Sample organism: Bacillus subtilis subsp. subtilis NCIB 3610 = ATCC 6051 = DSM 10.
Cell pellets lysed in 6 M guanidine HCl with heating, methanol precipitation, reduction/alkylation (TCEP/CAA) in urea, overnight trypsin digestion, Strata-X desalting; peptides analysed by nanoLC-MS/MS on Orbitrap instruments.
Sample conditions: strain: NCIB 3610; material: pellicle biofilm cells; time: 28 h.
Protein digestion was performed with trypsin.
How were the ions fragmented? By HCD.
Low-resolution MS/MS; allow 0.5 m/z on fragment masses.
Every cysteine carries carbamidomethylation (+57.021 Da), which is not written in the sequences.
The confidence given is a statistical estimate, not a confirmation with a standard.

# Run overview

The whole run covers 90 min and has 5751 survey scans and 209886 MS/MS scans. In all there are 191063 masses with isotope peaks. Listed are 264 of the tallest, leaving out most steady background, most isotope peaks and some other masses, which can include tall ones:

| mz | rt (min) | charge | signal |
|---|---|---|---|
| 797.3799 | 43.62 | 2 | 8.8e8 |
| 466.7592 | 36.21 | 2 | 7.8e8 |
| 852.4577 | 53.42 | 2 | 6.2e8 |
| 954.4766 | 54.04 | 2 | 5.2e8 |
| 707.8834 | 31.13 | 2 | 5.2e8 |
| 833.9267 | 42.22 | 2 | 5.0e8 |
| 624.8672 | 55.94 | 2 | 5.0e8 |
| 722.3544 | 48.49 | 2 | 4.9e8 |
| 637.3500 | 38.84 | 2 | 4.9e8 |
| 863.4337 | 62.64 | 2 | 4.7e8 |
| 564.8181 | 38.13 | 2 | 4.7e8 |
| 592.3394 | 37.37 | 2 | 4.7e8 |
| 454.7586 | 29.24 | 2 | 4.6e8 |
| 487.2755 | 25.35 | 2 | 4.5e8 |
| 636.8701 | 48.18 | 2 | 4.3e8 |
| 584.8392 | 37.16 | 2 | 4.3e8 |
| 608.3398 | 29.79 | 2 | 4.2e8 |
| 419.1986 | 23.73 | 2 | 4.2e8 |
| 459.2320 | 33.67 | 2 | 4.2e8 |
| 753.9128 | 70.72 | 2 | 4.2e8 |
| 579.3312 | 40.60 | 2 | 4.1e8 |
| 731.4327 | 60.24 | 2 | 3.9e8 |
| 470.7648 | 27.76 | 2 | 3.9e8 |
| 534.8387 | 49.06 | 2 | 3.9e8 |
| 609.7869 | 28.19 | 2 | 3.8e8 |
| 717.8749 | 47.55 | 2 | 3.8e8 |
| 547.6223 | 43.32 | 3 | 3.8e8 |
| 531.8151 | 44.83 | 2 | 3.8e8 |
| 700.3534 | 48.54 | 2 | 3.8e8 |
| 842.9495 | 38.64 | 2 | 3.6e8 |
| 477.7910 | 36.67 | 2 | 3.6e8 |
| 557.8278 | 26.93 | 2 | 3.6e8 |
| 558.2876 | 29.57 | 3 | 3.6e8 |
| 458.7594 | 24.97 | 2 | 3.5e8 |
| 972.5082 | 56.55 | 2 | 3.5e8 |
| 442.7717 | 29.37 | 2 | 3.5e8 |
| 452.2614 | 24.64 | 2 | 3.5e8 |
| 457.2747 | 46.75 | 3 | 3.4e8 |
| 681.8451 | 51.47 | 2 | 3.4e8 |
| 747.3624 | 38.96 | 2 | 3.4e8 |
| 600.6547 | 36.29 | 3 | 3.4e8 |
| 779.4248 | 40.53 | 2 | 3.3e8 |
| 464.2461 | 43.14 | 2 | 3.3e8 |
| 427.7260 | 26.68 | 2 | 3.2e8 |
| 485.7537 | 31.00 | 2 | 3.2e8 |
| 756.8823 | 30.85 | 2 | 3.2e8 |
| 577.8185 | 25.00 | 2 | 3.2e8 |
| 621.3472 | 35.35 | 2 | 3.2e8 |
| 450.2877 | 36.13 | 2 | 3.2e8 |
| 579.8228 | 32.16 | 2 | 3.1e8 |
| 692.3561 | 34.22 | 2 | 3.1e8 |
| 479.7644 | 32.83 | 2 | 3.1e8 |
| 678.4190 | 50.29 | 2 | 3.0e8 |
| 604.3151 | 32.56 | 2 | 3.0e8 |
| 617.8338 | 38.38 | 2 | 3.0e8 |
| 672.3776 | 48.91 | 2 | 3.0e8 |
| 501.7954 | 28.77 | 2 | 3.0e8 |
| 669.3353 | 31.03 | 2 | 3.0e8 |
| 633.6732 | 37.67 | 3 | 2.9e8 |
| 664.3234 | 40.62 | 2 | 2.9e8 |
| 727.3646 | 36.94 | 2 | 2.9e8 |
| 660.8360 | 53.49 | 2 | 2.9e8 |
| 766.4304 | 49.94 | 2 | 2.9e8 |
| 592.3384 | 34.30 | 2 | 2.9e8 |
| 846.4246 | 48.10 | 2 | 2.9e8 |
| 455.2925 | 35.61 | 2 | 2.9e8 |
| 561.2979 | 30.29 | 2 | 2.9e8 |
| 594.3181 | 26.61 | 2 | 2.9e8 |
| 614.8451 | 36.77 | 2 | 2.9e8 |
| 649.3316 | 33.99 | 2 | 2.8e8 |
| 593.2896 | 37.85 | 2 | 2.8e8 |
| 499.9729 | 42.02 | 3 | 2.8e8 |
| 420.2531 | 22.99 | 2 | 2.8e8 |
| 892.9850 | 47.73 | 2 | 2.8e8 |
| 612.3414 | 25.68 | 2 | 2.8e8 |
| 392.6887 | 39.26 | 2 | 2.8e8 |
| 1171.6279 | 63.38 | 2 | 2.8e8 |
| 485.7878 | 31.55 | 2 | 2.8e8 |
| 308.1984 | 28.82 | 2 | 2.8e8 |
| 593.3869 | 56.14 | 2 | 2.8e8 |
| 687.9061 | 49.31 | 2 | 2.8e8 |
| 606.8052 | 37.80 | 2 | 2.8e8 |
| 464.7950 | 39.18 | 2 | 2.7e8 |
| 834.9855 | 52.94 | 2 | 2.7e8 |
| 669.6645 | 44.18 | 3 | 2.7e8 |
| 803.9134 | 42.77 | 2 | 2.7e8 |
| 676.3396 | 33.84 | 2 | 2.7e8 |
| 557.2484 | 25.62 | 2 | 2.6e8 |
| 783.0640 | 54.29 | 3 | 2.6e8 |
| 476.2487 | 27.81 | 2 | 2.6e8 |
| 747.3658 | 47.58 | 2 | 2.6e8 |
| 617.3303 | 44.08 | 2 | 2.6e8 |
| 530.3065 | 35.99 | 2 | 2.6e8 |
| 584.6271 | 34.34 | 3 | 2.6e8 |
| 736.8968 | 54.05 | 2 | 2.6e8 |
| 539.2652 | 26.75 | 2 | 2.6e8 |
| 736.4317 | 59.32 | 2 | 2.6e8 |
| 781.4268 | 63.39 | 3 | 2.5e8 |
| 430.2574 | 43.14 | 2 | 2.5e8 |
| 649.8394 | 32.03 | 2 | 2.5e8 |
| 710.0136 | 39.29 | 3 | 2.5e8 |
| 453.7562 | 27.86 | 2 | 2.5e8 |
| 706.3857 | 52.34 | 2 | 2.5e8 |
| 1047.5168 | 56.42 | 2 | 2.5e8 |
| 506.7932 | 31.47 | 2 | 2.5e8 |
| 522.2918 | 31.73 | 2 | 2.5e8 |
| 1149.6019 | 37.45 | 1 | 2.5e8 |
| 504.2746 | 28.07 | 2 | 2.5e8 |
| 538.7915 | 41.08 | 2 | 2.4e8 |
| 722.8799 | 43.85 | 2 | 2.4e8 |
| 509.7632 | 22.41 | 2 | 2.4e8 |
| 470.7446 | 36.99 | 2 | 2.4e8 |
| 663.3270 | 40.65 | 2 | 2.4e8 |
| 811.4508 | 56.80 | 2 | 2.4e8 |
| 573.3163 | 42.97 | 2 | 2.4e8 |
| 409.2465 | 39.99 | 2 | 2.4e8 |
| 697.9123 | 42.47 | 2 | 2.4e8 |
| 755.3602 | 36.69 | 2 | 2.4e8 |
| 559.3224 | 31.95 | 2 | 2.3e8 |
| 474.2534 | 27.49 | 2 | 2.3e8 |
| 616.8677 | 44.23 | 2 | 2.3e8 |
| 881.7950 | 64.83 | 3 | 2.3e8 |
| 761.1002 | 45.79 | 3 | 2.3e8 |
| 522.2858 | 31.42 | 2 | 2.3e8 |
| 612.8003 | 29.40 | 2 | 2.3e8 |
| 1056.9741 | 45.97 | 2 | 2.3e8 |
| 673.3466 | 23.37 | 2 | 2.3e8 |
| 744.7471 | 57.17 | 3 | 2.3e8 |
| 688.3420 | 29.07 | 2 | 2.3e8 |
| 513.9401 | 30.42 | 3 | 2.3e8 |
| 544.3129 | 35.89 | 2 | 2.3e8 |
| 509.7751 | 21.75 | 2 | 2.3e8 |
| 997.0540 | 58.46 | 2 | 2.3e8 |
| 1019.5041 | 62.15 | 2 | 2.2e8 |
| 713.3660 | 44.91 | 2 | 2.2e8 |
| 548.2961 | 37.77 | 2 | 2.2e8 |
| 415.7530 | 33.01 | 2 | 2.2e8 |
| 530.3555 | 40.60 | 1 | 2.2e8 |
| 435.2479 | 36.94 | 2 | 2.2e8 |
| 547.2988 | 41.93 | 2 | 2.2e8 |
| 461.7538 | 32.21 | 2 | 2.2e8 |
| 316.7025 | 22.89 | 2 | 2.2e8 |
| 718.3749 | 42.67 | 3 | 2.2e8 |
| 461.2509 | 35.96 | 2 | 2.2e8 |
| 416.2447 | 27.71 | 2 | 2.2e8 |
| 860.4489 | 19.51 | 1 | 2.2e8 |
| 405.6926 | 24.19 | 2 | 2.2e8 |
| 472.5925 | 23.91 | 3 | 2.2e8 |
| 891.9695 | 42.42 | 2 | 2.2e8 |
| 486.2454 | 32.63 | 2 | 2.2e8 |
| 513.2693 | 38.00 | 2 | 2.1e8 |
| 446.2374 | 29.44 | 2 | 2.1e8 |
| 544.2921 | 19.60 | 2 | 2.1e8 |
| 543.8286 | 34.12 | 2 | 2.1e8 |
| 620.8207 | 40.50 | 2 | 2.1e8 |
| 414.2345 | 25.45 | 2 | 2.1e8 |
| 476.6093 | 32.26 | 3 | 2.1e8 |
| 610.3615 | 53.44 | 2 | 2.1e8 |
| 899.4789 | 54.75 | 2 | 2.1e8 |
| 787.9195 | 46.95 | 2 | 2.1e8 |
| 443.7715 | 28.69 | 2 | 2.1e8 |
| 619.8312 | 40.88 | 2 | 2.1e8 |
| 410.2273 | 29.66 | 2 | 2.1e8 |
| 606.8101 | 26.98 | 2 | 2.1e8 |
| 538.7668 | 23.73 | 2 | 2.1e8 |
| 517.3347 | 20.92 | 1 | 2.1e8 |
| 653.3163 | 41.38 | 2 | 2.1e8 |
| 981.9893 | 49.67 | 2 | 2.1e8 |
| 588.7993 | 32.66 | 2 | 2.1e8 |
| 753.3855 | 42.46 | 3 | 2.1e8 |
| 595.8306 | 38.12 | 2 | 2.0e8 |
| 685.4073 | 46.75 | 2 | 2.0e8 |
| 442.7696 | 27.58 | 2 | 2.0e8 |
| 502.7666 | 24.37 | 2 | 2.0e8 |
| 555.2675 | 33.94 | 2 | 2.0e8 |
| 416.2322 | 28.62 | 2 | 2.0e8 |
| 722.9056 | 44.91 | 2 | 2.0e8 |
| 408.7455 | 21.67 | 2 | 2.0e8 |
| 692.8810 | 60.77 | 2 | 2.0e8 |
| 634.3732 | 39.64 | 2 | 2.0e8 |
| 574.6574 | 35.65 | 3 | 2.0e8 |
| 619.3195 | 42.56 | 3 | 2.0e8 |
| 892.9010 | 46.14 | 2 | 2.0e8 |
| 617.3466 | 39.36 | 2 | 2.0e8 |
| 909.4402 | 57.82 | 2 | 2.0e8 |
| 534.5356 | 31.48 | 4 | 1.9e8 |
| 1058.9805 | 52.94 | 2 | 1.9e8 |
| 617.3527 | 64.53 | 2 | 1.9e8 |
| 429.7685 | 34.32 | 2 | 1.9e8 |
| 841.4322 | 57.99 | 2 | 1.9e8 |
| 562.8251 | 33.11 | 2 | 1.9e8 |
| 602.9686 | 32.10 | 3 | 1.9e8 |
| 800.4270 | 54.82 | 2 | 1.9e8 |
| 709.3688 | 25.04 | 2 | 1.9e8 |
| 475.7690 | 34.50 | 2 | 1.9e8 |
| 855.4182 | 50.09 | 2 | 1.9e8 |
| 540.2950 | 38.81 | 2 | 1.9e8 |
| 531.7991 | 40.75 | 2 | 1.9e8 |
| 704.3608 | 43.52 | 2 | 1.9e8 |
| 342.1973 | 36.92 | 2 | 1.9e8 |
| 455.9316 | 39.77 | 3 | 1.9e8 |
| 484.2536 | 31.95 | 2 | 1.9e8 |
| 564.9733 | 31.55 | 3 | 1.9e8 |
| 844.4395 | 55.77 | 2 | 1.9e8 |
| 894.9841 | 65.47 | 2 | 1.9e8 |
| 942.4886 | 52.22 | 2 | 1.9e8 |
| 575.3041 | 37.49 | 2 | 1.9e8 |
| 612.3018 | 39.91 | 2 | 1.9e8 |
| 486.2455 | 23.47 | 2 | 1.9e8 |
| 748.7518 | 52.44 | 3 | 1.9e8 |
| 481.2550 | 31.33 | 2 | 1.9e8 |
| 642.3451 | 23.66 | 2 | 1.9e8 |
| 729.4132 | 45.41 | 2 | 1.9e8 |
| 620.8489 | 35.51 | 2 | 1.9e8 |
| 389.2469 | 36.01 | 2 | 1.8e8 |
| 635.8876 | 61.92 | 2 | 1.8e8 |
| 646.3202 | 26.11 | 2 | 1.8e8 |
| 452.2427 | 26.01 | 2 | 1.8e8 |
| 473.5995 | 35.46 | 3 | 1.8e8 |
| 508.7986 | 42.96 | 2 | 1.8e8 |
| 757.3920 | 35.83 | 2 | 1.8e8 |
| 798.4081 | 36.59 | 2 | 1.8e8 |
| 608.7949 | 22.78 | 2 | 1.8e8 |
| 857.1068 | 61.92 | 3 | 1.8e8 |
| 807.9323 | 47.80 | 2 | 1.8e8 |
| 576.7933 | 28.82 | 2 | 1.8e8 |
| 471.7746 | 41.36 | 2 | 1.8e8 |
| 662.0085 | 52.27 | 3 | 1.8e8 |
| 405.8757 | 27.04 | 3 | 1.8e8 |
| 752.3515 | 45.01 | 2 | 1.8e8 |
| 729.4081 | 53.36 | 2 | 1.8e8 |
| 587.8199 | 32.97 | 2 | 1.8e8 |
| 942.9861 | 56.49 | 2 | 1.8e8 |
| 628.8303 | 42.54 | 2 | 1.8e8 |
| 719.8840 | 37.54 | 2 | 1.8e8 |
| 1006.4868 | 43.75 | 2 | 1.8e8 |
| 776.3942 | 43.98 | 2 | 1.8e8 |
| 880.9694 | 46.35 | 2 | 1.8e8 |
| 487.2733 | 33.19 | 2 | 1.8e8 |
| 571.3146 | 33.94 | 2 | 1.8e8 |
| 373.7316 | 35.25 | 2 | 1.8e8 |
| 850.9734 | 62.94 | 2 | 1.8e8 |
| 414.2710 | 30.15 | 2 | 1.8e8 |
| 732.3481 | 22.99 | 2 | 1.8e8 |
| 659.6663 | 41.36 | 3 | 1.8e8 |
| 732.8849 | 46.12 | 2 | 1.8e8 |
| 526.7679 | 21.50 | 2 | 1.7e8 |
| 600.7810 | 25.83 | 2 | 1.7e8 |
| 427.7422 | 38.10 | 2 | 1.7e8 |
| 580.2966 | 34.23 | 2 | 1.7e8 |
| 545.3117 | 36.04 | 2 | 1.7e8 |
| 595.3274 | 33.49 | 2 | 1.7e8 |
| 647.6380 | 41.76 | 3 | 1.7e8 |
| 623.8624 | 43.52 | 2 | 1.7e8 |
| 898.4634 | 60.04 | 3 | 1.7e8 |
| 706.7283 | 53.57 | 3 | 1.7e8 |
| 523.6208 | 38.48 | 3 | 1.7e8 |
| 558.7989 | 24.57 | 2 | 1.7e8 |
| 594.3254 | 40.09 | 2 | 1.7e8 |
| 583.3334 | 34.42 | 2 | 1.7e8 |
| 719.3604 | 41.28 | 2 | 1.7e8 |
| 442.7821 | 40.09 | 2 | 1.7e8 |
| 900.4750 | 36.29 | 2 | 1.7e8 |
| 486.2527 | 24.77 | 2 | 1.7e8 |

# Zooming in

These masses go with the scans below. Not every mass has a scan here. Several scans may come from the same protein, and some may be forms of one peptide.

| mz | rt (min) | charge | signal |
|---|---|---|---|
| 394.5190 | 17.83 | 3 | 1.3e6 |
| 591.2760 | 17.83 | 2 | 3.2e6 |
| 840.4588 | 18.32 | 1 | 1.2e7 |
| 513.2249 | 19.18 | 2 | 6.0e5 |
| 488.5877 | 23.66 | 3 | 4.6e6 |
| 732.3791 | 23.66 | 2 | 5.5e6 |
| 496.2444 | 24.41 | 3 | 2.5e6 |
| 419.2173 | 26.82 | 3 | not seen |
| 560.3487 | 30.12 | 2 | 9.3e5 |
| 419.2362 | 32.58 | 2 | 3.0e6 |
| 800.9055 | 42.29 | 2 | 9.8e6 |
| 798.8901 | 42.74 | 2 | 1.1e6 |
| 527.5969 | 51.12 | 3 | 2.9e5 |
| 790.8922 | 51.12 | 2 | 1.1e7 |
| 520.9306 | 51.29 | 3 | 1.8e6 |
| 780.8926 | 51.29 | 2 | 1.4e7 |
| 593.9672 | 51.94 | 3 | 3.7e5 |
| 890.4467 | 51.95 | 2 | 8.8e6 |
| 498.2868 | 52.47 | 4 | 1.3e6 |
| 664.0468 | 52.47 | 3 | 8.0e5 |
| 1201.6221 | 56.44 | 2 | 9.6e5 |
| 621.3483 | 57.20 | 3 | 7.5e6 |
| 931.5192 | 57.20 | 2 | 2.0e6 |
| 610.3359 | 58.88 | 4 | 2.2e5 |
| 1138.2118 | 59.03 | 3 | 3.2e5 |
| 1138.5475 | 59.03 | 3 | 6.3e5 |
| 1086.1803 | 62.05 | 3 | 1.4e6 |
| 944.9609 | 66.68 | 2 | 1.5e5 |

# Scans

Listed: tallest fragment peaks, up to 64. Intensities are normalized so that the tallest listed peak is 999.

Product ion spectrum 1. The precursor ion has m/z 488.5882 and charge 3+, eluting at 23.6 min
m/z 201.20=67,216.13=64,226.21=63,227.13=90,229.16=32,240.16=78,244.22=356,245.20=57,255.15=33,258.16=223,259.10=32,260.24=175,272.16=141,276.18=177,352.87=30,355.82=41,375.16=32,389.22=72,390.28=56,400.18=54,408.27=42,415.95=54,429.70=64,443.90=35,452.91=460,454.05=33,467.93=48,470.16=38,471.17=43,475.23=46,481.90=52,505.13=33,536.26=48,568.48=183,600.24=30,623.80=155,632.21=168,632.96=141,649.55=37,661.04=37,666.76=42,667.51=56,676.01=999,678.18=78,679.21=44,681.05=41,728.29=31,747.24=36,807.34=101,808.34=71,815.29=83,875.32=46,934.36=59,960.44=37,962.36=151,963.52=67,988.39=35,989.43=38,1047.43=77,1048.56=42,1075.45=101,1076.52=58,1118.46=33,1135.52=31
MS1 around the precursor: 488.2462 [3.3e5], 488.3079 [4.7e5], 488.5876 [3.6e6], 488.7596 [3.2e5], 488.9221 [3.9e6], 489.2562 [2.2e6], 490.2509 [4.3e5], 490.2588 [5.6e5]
Leading candidate: ISQADREQFIEK
P(correct): 0.99
Could also be: none
Protein: Oligopeptide transport system permease protein AppB (appB, P42062)
Assignments: y2 (276.18), y3 (389.22), y4 (536.26), y7(2+) (475.23), y9 (1135.52), y9(2+) (568.48), y10(2+) (632.21), y11(2+) (676.01), b2 (201.20), b4 (400.18), b9 (1075.45), y2-H2O or b5(2+) (258.16), y10-NH3(2+) or y10-H2O(2+) (623.80), b9 isotope (1076.52)

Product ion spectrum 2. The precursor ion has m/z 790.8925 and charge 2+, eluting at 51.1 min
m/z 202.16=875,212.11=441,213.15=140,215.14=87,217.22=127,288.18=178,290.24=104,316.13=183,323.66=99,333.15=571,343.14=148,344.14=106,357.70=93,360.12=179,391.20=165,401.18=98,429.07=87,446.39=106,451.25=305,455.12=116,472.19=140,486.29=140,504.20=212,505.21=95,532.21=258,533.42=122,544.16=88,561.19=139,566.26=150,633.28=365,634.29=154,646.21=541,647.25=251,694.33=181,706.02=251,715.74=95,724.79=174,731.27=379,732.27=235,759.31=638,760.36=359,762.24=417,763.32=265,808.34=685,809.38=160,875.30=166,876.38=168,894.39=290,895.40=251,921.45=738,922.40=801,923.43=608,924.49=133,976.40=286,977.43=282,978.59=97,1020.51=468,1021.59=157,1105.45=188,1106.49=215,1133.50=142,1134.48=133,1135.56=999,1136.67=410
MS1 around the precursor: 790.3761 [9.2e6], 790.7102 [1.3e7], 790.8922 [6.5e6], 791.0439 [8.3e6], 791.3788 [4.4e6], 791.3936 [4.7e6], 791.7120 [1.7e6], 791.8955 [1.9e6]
Leading candidate: SNMLDVLNQDYIR
P(correct): 0.99
Could also be: none
Protein: Oligopeptide transport system permease protein AppB (appB, P42062)
Assignments: y2 (288.18), y3 (451.25), y4 (566.26), y5 (694.33), y6 (808.34), y7 (921.45), y8 (1020.51), y9 (1135.56), b2 (202.16), b3 (333.15), b5 (561.19), b3-NH3 (316.13), b4-NH3 (429.07), b5-NH3 (544.16), y6 isotope (809.38), y8 isotope (1021.59), y9 isotope (1136.67)

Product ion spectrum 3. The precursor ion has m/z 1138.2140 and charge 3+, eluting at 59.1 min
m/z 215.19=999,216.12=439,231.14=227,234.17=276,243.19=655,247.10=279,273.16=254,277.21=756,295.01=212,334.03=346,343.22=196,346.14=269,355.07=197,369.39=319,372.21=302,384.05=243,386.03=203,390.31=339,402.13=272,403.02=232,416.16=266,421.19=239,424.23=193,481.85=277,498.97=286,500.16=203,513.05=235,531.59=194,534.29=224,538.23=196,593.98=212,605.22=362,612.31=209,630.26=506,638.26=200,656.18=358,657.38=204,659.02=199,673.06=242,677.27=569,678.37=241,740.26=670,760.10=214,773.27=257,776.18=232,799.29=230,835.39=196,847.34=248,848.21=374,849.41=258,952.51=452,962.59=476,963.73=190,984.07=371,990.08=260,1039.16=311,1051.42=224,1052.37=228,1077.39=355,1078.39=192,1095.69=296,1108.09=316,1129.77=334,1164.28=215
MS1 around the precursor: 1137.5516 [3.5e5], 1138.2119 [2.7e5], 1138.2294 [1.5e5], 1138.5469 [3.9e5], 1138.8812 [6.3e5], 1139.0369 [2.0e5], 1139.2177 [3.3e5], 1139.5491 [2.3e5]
Leading candidate: EIFEGNTPLSENDIGVTEDQFDDAVNFLKR
P(correct): 0.90
Could also be: none
Protein: Uncharacterized protein YjcQ (yjcQ, O31639)
Assignments: y3 (416.16), y5 (677.27), y7 (847.34), y8 (962.59), y8(2+) (481.85), y9 (1077.39), y17(2+) (984.07), b2 (243.19), b3 (390.31), b3-H2O (372.21), a2 (215.19), y5 isotope (678.37), y8 isotope (963.73), y9 isotope (1078.39)

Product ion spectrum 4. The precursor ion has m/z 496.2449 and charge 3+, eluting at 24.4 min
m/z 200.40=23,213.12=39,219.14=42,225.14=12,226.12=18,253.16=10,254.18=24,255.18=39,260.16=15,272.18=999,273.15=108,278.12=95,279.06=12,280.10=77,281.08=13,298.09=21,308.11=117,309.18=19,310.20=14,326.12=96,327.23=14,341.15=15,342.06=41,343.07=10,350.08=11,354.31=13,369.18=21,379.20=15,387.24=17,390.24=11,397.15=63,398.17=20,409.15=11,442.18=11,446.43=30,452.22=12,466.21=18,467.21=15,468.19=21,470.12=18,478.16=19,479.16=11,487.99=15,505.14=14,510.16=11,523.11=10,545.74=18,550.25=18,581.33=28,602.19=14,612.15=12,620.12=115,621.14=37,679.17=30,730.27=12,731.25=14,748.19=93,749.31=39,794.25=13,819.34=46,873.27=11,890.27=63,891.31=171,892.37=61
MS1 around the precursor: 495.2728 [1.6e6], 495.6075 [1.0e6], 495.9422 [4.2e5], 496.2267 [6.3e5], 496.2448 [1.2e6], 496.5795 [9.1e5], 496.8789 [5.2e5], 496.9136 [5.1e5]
Leading candidate: VDGHEGVTAM(ox)IDVK
P(correct): 0.65
Could also be: none
Protein: Uncharacterized HTH-type transcriptional regulator YugG (yugG, O05236), if the peptide is right
Assignments: y7(2+) (397.15), b3 (272.18), b6(2+) (298.09), b3-H2O (254.18)

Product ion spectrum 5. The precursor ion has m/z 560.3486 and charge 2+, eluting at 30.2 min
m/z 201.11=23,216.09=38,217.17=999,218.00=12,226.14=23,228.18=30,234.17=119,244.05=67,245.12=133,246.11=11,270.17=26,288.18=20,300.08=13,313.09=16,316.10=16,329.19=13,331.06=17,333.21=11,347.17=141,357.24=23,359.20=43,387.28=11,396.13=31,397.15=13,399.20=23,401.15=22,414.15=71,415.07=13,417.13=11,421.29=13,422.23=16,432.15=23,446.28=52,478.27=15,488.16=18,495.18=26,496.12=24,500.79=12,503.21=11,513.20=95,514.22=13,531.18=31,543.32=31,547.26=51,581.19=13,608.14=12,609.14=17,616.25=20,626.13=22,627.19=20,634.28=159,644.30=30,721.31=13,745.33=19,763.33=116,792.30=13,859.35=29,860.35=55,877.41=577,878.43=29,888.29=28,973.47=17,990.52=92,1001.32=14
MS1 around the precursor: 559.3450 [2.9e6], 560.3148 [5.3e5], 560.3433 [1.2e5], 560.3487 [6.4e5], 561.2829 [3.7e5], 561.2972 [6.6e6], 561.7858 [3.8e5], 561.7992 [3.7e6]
Leading candidate: DKLRYAILK
P(correct): 0.75
Could also be: none
Protein: Uncharacterized protein YjcQ (yjcQ, O31639), if the peptide is right
Assignments: y6 (763.33), b2 (244.05), b3 (357.24), b4 (513.20), b7 (860.35), y7-NH3 (859.35), b2-H2O (226.14), b4-H2O (495.18), a2 (216.09), b4 isotope (514.22)

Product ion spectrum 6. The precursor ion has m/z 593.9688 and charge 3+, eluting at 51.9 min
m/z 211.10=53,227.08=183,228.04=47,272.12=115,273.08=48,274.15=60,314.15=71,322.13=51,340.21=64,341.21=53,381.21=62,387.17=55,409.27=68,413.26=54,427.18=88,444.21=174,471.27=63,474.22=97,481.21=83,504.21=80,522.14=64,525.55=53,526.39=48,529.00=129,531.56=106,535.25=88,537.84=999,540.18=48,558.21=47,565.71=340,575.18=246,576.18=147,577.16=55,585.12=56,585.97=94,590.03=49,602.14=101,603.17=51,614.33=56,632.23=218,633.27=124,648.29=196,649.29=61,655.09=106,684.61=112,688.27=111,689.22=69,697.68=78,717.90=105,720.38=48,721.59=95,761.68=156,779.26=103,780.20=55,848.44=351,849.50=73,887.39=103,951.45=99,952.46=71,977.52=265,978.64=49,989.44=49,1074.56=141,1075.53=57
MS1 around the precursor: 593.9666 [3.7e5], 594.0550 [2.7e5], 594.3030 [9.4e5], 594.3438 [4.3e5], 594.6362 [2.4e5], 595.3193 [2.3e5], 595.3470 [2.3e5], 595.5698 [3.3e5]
Leading candidate: WLGNMVQGDFGTSIVR
P(correct): 0.99
Could also be: none
Protein: Oligopeptide transport system permease protein AppB (appB, P42062)
Assignments: y2 (274.15), y3 (387.17), y4 (474.22), y5 (575.18), y6 (632.23), y7 (779.26), y9 (951.45), y10(2+) (540.18), y12(2+) (655.09), b5 (602.14), y5-NH3 (558.21), y6-H2O (614.33), b5-NH3 (585.12), b10-H2O(2+) (565.71), b13-H2O(2+) (688.27), a2 (272.12), y7 isotope (780.20), y9 isotope (952.46)

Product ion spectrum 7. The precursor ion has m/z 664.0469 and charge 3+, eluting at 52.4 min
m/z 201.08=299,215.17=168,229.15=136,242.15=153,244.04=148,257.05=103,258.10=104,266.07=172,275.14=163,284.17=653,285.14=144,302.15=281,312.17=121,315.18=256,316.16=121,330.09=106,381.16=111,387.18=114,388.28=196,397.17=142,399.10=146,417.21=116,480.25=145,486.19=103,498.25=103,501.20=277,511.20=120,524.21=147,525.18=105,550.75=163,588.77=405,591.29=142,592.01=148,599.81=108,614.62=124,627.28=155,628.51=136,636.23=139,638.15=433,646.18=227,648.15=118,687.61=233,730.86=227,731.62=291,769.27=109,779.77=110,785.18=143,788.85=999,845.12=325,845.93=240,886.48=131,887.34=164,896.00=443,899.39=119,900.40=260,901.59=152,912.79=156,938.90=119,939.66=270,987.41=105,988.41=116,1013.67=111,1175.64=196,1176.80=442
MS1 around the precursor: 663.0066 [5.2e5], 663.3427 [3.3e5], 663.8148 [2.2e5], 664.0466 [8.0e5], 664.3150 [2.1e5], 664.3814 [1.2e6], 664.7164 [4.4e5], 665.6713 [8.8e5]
Leading candidate: LSTLDSVVSTTTHFILKK
P(correct): 0.99
Could also be: none
Protein: Uncharacterized HTH-type transcriptional regulator YugG (yugG, O05236)
Assignments: y2 (275.14), y3 (388.28), y4 (501.20), y7 (886.48), y10 (1175.64), y10(2+) (588.77), y11(2+) (638.15), y12(2+) (687.61), y13(2+) (730.86), y14(2+) (788.85), y15(2+) (845.12), y16(2+) (896.00), y17(2+) (938.90), b2 (201.08), b3 (302.15), y2-NH3 (258.10), b3-H2O (284.17), b4-H2O (397.17)

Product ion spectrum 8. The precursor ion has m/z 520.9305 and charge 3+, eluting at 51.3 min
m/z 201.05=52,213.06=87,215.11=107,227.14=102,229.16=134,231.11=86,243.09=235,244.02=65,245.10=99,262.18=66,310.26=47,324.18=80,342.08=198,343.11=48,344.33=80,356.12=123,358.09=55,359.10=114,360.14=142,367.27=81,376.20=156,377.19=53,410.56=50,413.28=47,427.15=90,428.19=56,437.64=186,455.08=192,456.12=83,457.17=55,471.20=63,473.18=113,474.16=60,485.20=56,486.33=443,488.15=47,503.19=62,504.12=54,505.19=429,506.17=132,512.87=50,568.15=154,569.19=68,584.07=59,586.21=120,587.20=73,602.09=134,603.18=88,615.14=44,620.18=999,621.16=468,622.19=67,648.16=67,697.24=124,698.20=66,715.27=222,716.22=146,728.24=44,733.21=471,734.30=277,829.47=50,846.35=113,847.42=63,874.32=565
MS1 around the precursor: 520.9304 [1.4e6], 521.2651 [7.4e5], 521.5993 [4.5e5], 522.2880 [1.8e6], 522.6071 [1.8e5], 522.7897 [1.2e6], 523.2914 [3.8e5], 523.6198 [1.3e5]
Leading candidate: ETEILEILDENSR
P(correct): 0.99
Could also be: none
Protein: Uncharacterized HTH-type transcriptional regulator YugG (yugG, O05236)
Assignments: y2 (262.18), y3 (376.20), y4 (505.19), y5 (620.18), y6 (733.21), y6(2+) (367.27), y7 (846.35), b2 (231.11), b3 (360.14), b4 (473.18), b5 (586.21), b6 (715.27), b8(2+) (471.20), y2-NH3 (245.10), y3-NH3 (359.10), b2-H2O (213.06), b3-H2O (342.08), b4-H2O (455.08), b5-H2O (568.15), b6-H2O (697.24), y3 isotope (377.19), y4 isotope (506.17), b5-H2O isotope (569.19), y5 isotope (621.16), b6-H2O isotope (698.20), y6 isotope (734.30), y7 isotope (847.42)

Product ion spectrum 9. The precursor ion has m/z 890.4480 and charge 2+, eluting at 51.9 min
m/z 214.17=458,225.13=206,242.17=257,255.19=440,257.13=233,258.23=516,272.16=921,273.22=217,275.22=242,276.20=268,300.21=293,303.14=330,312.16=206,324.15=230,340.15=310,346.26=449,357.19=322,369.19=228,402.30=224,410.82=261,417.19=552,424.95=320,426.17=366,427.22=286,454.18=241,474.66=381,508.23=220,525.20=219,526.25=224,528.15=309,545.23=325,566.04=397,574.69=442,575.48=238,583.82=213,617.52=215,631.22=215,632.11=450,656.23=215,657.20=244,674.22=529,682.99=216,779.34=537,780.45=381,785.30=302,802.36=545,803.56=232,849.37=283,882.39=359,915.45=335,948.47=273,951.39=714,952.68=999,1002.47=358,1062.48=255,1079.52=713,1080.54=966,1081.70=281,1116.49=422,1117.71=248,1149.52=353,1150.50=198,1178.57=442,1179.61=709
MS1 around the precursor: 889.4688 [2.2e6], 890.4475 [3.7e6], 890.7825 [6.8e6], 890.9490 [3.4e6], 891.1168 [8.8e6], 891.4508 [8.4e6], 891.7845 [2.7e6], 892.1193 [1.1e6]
Leading candidate: WLGNMVQGDFGTSIVR
P(correct): 0.99
Could also be: none
Protein: Oligopeptide transport system permease protein AppB (appB, P42062)
Assignments: y7 (779.34), y9 (951.39), y10 (1079.52), y11 (1178.57), b2 (300.21), b3 (357.19), y2-NH3 (257.13), y3-H2O (369.19), y10-NH3 (1062.48), b4-NH3 (454.18), a2 (272.16)

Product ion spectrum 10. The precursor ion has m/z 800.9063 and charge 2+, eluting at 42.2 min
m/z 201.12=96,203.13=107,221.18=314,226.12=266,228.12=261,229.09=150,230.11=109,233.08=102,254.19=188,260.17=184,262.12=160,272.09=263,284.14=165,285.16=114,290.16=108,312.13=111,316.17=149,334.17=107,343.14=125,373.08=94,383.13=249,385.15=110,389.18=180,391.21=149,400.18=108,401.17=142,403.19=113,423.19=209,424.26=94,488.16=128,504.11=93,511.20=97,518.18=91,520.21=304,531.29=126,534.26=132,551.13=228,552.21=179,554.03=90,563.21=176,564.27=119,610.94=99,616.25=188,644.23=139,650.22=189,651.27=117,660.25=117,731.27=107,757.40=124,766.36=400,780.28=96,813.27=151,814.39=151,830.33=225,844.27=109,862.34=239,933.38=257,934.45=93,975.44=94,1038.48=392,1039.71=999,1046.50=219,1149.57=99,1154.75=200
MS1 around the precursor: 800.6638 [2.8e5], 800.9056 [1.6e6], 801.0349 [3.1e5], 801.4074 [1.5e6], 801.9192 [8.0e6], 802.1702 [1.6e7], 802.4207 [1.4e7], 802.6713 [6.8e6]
Leading candidate: YGLNDPQYVQYLK
P(correct): 0.99
Could also be: none
Protein: Oligopeptide transport system permease protein AppB (appB, P42062)
Assignments: y2 (260.17), y3 (423.19), y4 (551.13), y5 (650.22), y6 (813.27), y8 (1038.48), y8(2+) (520.21), b2 (221.18), b3 (334.17), b5 (563.21), b6 (660.25), y4-NH3 (534.26), b3-H2O (316.17), b8-H2O (933.38), b8-H2O isotope (934.45)

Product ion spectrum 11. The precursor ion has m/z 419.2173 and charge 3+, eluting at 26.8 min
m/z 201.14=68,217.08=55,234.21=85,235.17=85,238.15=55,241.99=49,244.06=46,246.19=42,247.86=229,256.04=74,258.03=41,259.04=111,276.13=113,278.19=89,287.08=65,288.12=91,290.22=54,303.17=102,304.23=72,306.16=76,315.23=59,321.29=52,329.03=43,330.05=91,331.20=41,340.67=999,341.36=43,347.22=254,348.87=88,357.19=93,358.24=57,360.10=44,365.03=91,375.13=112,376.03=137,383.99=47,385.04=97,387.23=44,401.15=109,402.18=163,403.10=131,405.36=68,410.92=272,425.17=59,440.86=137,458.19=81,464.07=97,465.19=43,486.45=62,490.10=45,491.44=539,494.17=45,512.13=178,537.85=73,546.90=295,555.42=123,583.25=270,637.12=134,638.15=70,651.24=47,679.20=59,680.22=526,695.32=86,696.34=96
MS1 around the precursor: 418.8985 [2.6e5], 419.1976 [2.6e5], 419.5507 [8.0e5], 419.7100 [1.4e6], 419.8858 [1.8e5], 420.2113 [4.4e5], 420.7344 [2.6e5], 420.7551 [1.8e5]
Leading candidate: no confident match

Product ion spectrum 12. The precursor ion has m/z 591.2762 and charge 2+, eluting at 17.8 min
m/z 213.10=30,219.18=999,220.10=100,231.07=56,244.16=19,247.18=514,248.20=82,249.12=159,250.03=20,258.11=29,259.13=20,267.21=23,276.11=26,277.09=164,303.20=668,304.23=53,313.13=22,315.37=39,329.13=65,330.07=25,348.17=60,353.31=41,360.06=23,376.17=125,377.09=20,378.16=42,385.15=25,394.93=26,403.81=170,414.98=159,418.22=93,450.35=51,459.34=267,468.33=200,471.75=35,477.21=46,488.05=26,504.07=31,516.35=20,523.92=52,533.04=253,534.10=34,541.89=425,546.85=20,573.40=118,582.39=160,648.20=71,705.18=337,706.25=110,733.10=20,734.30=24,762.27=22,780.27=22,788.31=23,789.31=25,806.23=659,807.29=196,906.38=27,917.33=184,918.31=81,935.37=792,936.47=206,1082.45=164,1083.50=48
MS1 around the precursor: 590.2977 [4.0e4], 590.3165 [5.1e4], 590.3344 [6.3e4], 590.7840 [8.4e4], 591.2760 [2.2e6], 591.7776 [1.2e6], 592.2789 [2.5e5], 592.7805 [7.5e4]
Leading candidate: VFETGDDDKR
P(correct): 0.99
Could also be: none
Protein: Uncharacterized HTH-type transcriptional regulator YugG (yugG, O05236)
Assignments: y2 (303.20), y3 (418.22), y5 (648.20), y6 (705.18), y6(2+) (353.31), y7 (806.23), y7(2+) (403.81), y8 (935.37), y8(2+) (468.33), y9 (1082.45), y9(2+) (541.89), b2 (247.18), b3 (376.17), b4 (477.21), y7-H2O (788.31), y7-NH3 (789.31), y8-H2O (917.33), a2 (219.18), a3 (348.17), y8-H2O(2+) or b4-H2O (459.34), p-H2O(2+) (582.39), b3 isotope (377.09), y6 isotope (706.25), y7 isotope (807.29), y8 isotope (936.47), y9 isotope (1083.50)

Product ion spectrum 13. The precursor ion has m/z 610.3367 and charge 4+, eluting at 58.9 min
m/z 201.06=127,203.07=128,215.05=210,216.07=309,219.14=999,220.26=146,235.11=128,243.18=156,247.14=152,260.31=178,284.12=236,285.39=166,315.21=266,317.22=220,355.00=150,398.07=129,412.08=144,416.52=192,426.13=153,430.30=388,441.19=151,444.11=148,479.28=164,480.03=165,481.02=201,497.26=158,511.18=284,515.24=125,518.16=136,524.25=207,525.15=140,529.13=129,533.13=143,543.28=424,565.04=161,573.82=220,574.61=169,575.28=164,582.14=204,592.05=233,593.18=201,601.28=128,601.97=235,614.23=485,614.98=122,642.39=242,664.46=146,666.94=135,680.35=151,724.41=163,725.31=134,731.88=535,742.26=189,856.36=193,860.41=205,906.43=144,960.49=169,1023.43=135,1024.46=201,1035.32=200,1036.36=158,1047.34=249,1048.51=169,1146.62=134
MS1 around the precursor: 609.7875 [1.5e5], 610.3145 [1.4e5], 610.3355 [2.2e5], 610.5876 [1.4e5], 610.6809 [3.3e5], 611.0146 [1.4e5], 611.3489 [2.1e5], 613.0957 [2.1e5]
Leading candidate: FVSDKLSTLDSVVSTTTHFILK
P(correct): 0.90
Could also be: none
Protein: Uncharacterized HTH-type transcriptional regulator YugG (yugG, O05236)
Assignments: y2 (260.31), y7(2+) (430.30), y8 (960.49), y8(2+) (481.02), y12(2+) (666.94), y13(2+) (724.41), b2 (247.14), y2-NH3 (243.18), b8-H2O (860.41), a2 (219.14), y10 or b21(2+) (1146.62)

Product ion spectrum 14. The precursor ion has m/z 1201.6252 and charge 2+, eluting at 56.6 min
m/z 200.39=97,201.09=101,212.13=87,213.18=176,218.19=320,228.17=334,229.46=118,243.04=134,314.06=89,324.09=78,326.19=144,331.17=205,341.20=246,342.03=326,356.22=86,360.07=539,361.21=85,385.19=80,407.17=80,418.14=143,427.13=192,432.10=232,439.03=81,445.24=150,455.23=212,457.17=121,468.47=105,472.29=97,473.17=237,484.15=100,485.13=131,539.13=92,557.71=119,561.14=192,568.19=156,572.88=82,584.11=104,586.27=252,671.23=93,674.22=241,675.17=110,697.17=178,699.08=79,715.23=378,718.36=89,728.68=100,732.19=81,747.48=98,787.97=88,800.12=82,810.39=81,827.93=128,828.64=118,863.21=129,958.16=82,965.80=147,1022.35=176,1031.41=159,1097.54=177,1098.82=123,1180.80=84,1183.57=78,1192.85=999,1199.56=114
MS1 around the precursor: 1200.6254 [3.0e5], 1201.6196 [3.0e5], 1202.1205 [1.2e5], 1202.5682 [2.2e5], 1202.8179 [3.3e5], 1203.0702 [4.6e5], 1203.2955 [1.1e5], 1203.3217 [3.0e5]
Relative to scan 8, the neutral mass is about 841.47 Da heavier. Recurring here: that scan's b3, b4, b5 and b6. Moved by the same mass, divided by the ion's charge: that scan's y6(2+) to 787.97 (y14(2+) here).
Leading candidate: ETEILEILDENSRADLETIAK
P(correct): 0.99
Could also be: none
Protein: Uncharacterized HTH-type transcriptional regulator YugG (yugG, O05236)
Assignments: y2 (218.19), y3 (331.17), y4 (432.10), y5 (561.14), y6 (674.22), y14(2+) (787.97), b3 (360.07), b4 (473.17), b5 (586.27), b6 (715.23), y2-NH3 (201.09), y3-NH3 (314.06), y11-H2O (1199.56), b3-H2O (342.03), b4-H2O (455.23), b5-H2O (568.19), b6-H2O (697.17), b7-H2O (810.39), a4 (445.24), p-H2O(2+) (1192.85), b3 isotope (361.21), y6 isotope (675.17)

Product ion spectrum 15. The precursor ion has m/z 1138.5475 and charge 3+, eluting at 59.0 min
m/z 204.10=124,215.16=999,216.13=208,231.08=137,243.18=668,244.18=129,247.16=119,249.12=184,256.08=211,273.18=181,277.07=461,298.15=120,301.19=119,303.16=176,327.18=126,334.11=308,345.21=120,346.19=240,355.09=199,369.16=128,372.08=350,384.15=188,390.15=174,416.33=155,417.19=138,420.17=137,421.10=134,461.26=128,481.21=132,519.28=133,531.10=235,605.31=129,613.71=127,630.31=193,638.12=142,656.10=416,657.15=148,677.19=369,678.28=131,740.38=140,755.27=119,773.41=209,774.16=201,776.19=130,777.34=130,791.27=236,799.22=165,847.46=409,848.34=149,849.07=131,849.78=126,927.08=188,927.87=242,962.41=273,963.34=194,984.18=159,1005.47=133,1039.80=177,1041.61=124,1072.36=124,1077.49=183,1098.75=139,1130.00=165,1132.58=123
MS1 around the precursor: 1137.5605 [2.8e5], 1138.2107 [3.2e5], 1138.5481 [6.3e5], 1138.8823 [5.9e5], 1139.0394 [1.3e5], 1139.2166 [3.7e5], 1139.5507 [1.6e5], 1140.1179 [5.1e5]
Leading candidate: EIFEGNTPLSENDIGVTEDQFDDAVNFLKR as its M+1 isotope
P(correct): 0.95
Could also be: none
Protein: Uncharacterized protein YjcQ (yjcQ, O31639)
Assignments: y2 (303.16), y3 (416.33), y5 (677.19), y7 (847.46), y8 (962.41), y9 (1077.49), y16(2+) (927.87), y17(2+) (984.18), y18(2+) (1041.61), y19(2+) (1098.75), b2 (243.18), b3 (390.15), b4 (519.28), b7 (791.27), b3-H2O (372.08), a2 (215.16), y5 isotope (678.28), y7 isotope (848.34), y8 isotope (963.34)

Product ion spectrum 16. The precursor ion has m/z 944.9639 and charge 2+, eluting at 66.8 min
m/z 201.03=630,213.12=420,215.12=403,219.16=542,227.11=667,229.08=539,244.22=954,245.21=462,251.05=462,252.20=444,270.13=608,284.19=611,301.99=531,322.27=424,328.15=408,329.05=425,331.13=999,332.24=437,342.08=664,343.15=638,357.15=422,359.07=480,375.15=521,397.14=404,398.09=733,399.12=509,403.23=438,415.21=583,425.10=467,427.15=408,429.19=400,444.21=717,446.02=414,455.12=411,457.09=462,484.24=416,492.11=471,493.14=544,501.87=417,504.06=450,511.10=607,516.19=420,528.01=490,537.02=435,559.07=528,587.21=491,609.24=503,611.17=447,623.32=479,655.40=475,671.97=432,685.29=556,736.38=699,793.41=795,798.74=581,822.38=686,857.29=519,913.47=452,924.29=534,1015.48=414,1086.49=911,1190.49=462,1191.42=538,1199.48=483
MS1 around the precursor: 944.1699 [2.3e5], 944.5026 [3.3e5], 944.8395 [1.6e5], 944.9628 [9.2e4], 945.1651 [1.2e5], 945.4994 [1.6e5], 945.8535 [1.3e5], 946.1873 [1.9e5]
Leading candidate: ERETWNAKETPSGAQGK
P(correct): 0.45
Could also be: none
Protein: Phage baseplate upper protein (P5658_12230, A0AC61YZX2), if the peptide is right
Assignments: y4 (403.23), y10(2+) (501.87), b3 (415.21), b4 (516.19), b8 (1015.48), b3-H2O (397.14)

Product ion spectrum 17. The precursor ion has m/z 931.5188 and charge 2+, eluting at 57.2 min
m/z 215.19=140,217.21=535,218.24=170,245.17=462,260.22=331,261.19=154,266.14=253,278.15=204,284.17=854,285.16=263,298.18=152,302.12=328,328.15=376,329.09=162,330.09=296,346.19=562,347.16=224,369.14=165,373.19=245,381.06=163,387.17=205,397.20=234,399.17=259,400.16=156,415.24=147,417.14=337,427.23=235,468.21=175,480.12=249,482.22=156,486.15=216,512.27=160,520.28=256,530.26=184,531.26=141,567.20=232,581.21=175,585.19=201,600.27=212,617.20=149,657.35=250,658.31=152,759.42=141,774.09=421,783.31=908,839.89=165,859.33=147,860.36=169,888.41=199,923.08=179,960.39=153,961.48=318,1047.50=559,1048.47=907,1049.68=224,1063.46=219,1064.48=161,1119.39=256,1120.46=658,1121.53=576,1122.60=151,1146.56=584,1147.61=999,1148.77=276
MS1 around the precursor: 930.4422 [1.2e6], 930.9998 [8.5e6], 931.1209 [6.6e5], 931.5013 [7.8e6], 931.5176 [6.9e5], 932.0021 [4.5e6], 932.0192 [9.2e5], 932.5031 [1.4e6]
Compared with scan 7, the neutral mass is about 128.10 Da lighter. Shared peaks include scan 7's b3. Shifted by that mass: that scan's y3 to 260.22 (y2 here), y4 to 373.19 (y3 here), y10 to 1047.50 (y9 here).
Leading candidate: LSTLDSVVSTTTHFILK
P(correct): 0.99
Could also be: none
Protein: Uncharacterized HTH-type transcriptional regulator YugG (yugG, O05236)
Assignments: y2 (260.22), y3 (373.19), y4 (520.28), y5 (657.35), y7 (859.33), y8 (960.39), y9 (1047.50), y10 (1146.56), b3 (302.12), b4 (415.24), b5 (530.26), b6 (617.20), b3-H2O (284.17), b4-H2O (397.20), b5-H2O (512.27), a4 (387.17)

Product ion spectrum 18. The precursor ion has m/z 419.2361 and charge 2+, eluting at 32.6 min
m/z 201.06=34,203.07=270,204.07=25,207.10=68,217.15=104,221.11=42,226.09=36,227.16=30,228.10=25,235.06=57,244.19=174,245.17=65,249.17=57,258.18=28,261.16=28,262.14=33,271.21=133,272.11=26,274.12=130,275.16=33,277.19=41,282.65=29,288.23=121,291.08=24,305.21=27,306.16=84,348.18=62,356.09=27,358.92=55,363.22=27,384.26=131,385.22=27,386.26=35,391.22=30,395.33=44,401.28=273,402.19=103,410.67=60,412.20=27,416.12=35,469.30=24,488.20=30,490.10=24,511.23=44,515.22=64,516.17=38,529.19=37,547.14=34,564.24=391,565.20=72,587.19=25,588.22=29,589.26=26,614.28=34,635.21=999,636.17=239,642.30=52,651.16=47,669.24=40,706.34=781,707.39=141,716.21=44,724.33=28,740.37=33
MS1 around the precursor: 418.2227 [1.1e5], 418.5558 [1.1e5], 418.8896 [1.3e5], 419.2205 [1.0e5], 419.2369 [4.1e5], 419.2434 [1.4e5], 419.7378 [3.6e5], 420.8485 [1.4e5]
Leading candidate: MAAYIIR
P(correct): 0.99
Could also be: none
Protein: Oligopeptide transport system permease protein AppB (appB, P42062)
Assignments: y2 (288.23), y3 (401.28), y4 (564.24), y5 (635.21), y6 (706.34), b2 (203.07), b3 (274.12), y2-NH3 (271.21), y3-NH3 (384.26), y3-NH3 isotope (385.22), y3 isotope (402.19), y4 isotope (565.20), y5 isotope (636.17), y6 isotope (707.39)

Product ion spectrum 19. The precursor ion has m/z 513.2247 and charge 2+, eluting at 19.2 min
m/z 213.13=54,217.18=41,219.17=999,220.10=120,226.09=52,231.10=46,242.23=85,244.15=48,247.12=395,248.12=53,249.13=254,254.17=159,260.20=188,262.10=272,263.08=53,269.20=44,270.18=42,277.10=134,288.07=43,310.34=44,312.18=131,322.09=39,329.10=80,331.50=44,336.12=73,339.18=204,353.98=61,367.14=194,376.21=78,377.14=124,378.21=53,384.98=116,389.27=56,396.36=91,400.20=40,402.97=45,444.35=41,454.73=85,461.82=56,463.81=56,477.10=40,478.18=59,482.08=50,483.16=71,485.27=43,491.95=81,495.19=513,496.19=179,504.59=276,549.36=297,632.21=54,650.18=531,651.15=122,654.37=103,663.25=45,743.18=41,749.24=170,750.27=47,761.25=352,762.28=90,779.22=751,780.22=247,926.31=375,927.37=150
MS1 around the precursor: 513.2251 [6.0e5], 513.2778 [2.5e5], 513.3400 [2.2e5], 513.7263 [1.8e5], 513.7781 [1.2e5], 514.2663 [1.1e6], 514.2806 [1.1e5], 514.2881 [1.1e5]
Compared with scan 12, this peptide measures about 156.10 Da lighter. Shared peaks include that scan's b2, b3 and b4. Shifted by that mass, divided by the ion's charge: scan 12's y3 to 262.10 (y2 here), y7 to 650.18 (y6 here), y8 to 779.22 (y7 here), y9 to 926.31 (y8 here), y9(2+) to 463.81 (y8(2+) here).
Leading candidate: VFETGDDDK
P(correct): 0.99
Could also be: none
Protein: Uncharacterized HTH-type transcriptional regulator YugG (yugG, O05236)
Assignments: y2 (262.10), y3 (377.14), y6 (650.18), y7 (779.22), y8 (926.31), y8(2+) (463.81), b2 (247.12), b3 (376.21), b4 (477.10), y2-H2O (244.15), a2 (219.17), y6 isotope (651.15), y7 isotope (780.22), y8 isotope (927.37)

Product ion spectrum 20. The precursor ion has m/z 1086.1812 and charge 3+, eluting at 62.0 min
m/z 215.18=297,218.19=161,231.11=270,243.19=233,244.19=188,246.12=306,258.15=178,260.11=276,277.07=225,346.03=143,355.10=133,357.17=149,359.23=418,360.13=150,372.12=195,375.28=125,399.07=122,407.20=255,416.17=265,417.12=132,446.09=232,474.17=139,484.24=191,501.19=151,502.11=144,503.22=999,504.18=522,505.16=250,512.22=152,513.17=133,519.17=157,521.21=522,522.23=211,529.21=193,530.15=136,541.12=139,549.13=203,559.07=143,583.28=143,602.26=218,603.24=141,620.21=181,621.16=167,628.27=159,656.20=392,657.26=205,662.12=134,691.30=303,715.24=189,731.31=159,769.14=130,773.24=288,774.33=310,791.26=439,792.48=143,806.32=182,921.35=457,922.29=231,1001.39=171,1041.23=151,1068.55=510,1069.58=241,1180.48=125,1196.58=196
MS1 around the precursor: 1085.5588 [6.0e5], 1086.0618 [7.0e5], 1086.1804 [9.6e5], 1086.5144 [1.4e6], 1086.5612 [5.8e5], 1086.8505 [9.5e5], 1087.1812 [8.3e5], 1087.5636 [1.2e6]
Against scan 3, this peptide measures about 156.10 Da lighter. Moved by the same mass: scan 3's y3 to 260.11 (y2 here), y5 to 521.21 (y4 here), y7 to 691.30 (y6 here), y8 to 806.32 (y7 here), y9 to 921.35 (y8 here).
Leading candidate: EIFEGNTPLSENDIGVTEDQFDDAVNFLK
P(correct): 0.99
Could also be: none
Protein: Uncharacterized protein YjcQ (yjcQ, O31639)
Assignments: y2 (260.11), y3 (407.20), y4 (521.21), y5 (620.21), y6 (691.30), y7 (806.32), y8 (921.35), y9 (1068.55), y10 (1196.58), y11(2+) (656.20), b4 (519.17), b7 (791.26), b9 (1001.39), y4-H2O (503.22), y5-H2O (602.26), b3-H2O (372.12), b7-H2O (773.24), b4-H2O or b9(2+) (501.19), y4 isotope (522.23), y8 isotope (922.29), y9 isotope (1069.58)

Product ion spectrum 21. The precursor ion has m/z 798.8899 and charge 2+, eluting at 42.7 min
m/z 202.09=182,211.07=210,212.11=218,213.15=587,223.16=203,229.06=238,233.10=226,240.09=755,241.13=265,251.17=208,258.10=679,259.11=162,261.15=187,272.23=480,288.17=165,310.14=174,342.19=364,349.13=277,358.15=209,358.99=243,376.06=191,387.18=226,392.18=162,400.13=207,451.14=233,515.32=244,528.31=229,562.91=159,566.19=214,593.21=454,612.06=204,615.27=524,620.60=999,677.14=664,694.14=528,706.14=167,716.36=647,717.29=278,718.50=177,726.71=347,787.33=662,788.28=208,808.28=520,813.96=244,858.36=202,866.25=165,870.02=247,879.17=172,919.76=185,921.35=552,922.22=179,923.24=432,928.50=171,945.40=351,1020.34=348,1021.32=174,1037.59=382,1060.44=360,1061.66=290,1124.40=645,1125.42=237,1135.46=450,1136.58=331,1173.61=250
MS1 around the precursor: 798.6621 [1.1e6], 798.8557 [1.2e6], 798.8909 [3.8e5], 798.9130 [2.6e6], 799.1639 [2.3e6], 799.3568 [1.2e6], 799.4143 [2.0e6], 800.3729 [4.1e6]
Relative to scan 2, this peptide measures about 15.99 Da heavier. Recurring here: that scan's y2, y3, y4, y5, y6, y7, y8 and y9. Moved by the same mass: scan 2's b3 to 349.13.
Leading candidate: SNM(ox)LDVLNQDYIR
P(correct): 0.99
Could also be: none
Protein: Oligopeptide transport system permease protein AppB (appB, P42062)
Assignments: y2 (288.17), y3 (451.14), y4 (566.19), y5 (694.14), y6 (808.28), y7 (921.35), y8 (1020.34), y9 (1135.46), b2 (202.09), b3 (349.13), y7 isotope (922.22), y8 isotope (1021.32), y9 isotope (1136.58)

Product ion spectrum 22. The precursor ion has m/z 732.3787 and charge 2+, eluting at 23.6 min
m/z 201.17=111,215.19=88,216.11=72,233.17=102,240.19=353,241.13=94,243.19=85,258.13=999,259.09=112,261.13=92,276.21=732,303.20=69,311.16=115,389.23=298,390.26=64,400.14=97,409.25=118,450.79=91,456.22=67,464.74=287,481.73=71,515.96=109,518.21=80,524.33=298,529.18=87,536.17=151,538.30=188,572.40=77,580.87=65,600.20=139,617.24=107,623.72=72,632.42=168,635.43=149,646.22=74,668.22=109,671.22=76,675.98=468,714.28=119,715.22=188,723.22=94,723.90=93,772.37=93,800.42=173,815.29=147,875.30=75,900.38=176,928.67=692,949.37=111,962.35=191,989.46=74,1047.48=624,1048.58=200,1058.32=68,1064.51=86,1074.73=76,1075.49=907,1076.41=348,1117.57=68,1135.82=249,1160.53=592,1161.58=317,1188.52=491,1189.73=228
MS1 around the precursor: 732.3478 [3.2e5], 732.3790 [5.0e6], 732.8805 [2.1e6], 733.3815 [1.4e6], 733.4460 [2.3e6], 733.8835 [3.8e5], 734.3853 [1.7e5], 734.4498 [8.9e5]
The same neutral mass as scan 1, at another charge and at about the same time. Recurring here: that scan's b4, b9, y2, y3, y4, y9, y10(2+) and y11(2+).
Leading candidate: ISQADREQFIEK
P(correct): 0.99
Could also be: none
Protein: Oligopeptide transport system permease protein AppB (appB, P42062)
Assignments: y2 (276.21), y3 (389.23), y4 (536.17), y7 (949.37), y8 (1064.51), y9 (1135.82), y10(2+) (632.42), y11(2+) (675.98), b2 (201.17), b4 (400.14), b6 (671.22), b7 (800.42), b8 (928.67), b8(2+) (464.74), b9 (1075.49), b9(2+) (538.30), b10 (1188.52), y4-H2O (518.21), y5-H2O (646.22), y9-H2O (1117.57), b3-H2O (311.16), b9-NH3 (1058.32), p-H2O(2+) (723.22), y3 isotope (390.26), b9 isotope (1076.41)

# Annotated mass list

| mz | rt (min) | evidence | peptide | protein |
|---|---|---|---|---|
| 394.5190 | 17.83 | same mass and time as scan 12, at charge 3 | VFETGDDDKR | yugG |
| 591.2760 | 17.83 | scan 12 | VFETGDDDKR | yugG |
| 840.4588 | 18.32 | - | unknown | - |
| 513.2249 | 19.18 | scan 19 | VFETGDDDK | yugG |
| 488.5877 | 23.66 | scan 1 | ISQADREQFIEK | appB |
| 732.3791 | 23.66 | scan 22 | ISQADREQFIEK | appB |
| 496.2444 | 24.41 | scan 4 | VDGHEGVTAM(ox)IDVK (uncertain) | yugG, if the peptide is right |
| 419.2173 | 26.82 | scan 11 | unknown | - |
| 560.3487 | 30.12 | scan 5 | DKLRYAILK (uncertain) | yjcQ, if the peptide is right |
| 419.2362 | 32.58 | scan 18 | MAAYIIR | appB |
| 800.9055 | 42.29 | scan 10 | YGLNDPQYVQYLK | appB |
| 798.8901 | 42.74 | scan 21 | SNM(ox)LDVLNQDYIR | appB |
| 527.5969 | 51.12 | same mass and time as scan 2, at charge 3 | SNMLDVLNQDYIR | appB |
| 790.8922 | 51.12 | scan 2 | SNMLDVLNQDYIR | appB |
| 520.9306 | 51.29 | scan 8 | ETEILEILDENSR | yugG |
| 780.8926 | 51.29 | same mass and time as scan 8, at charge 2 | ETEILEILDENSR | yugG |
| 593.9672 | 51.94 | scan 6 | WLGNMVQGDFGTSIVR | appB |
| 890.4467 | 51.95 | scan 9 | WLGNMVQGDFGTSIVR | appB |
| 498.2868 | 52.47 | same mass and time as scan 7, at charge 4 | LSTLDSVVSTTTHFILKK | yugG |
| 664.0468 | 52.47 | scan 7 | LSTLDSVVSTTTHFILKK | yugG |
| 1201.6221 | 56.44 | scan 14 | ETEILEILDENSRADLETIAK | yugG |
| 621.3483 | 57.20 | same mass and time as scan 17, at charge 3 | LSTLDSVVSTTTHFILK | yugG |
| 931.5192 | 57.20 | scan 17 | LSTLDSVVSTTTHFILK | yugG |
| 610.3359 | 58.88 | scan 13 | FVSDKLSTLDSVVSTTTHFILK | yugG |
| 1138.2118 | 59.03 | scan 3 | EIFEGNTPLSENDIGVTEDQFDDAVNFLKR | yjcQ |
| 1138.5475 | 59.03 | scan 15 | EIFEGNTPLSENDIGVTEDQFDDAVNFLKR as its M+1 isotope | yjcQ |
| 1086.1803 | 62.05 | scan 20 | EIFEGNTPLSENDIGVTEDQFDDAVNFLK | yjcQ |
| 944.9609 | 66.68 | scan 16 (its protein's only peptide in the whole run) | ERETWNAKETPSGAQGK (only a guess) | Phage baseplate upper protein (A0AC61YZX2), if the peptide is right (rests on one peptide) |

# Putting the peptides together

- Scans 1, 2, 6, 9, 10, 18, 21 and 22: 5 peptides of Oligopeptide transport system permease protein AppB (appB, P42062). These scans cover residues 1-7, 43-83 and 205-217 of its 316 residues.
- Scans 3, 15 and 20: 2 peptides of Uncharacterized protein YjcQ (yjcQ, O31639). These scans cover residues 13-42 of its 94 residues. Scan 5 may belong here too.
- Scans 7, 8, 12, 13, 14, 17 and 19: 7 peptides of Uncharacterized HTH-type transcriptional regulator YugG (yugG, O05236). These scans cover residues 7-27, 123-145 and 152-161 of its 166 residues. Scan 4 may belong here too.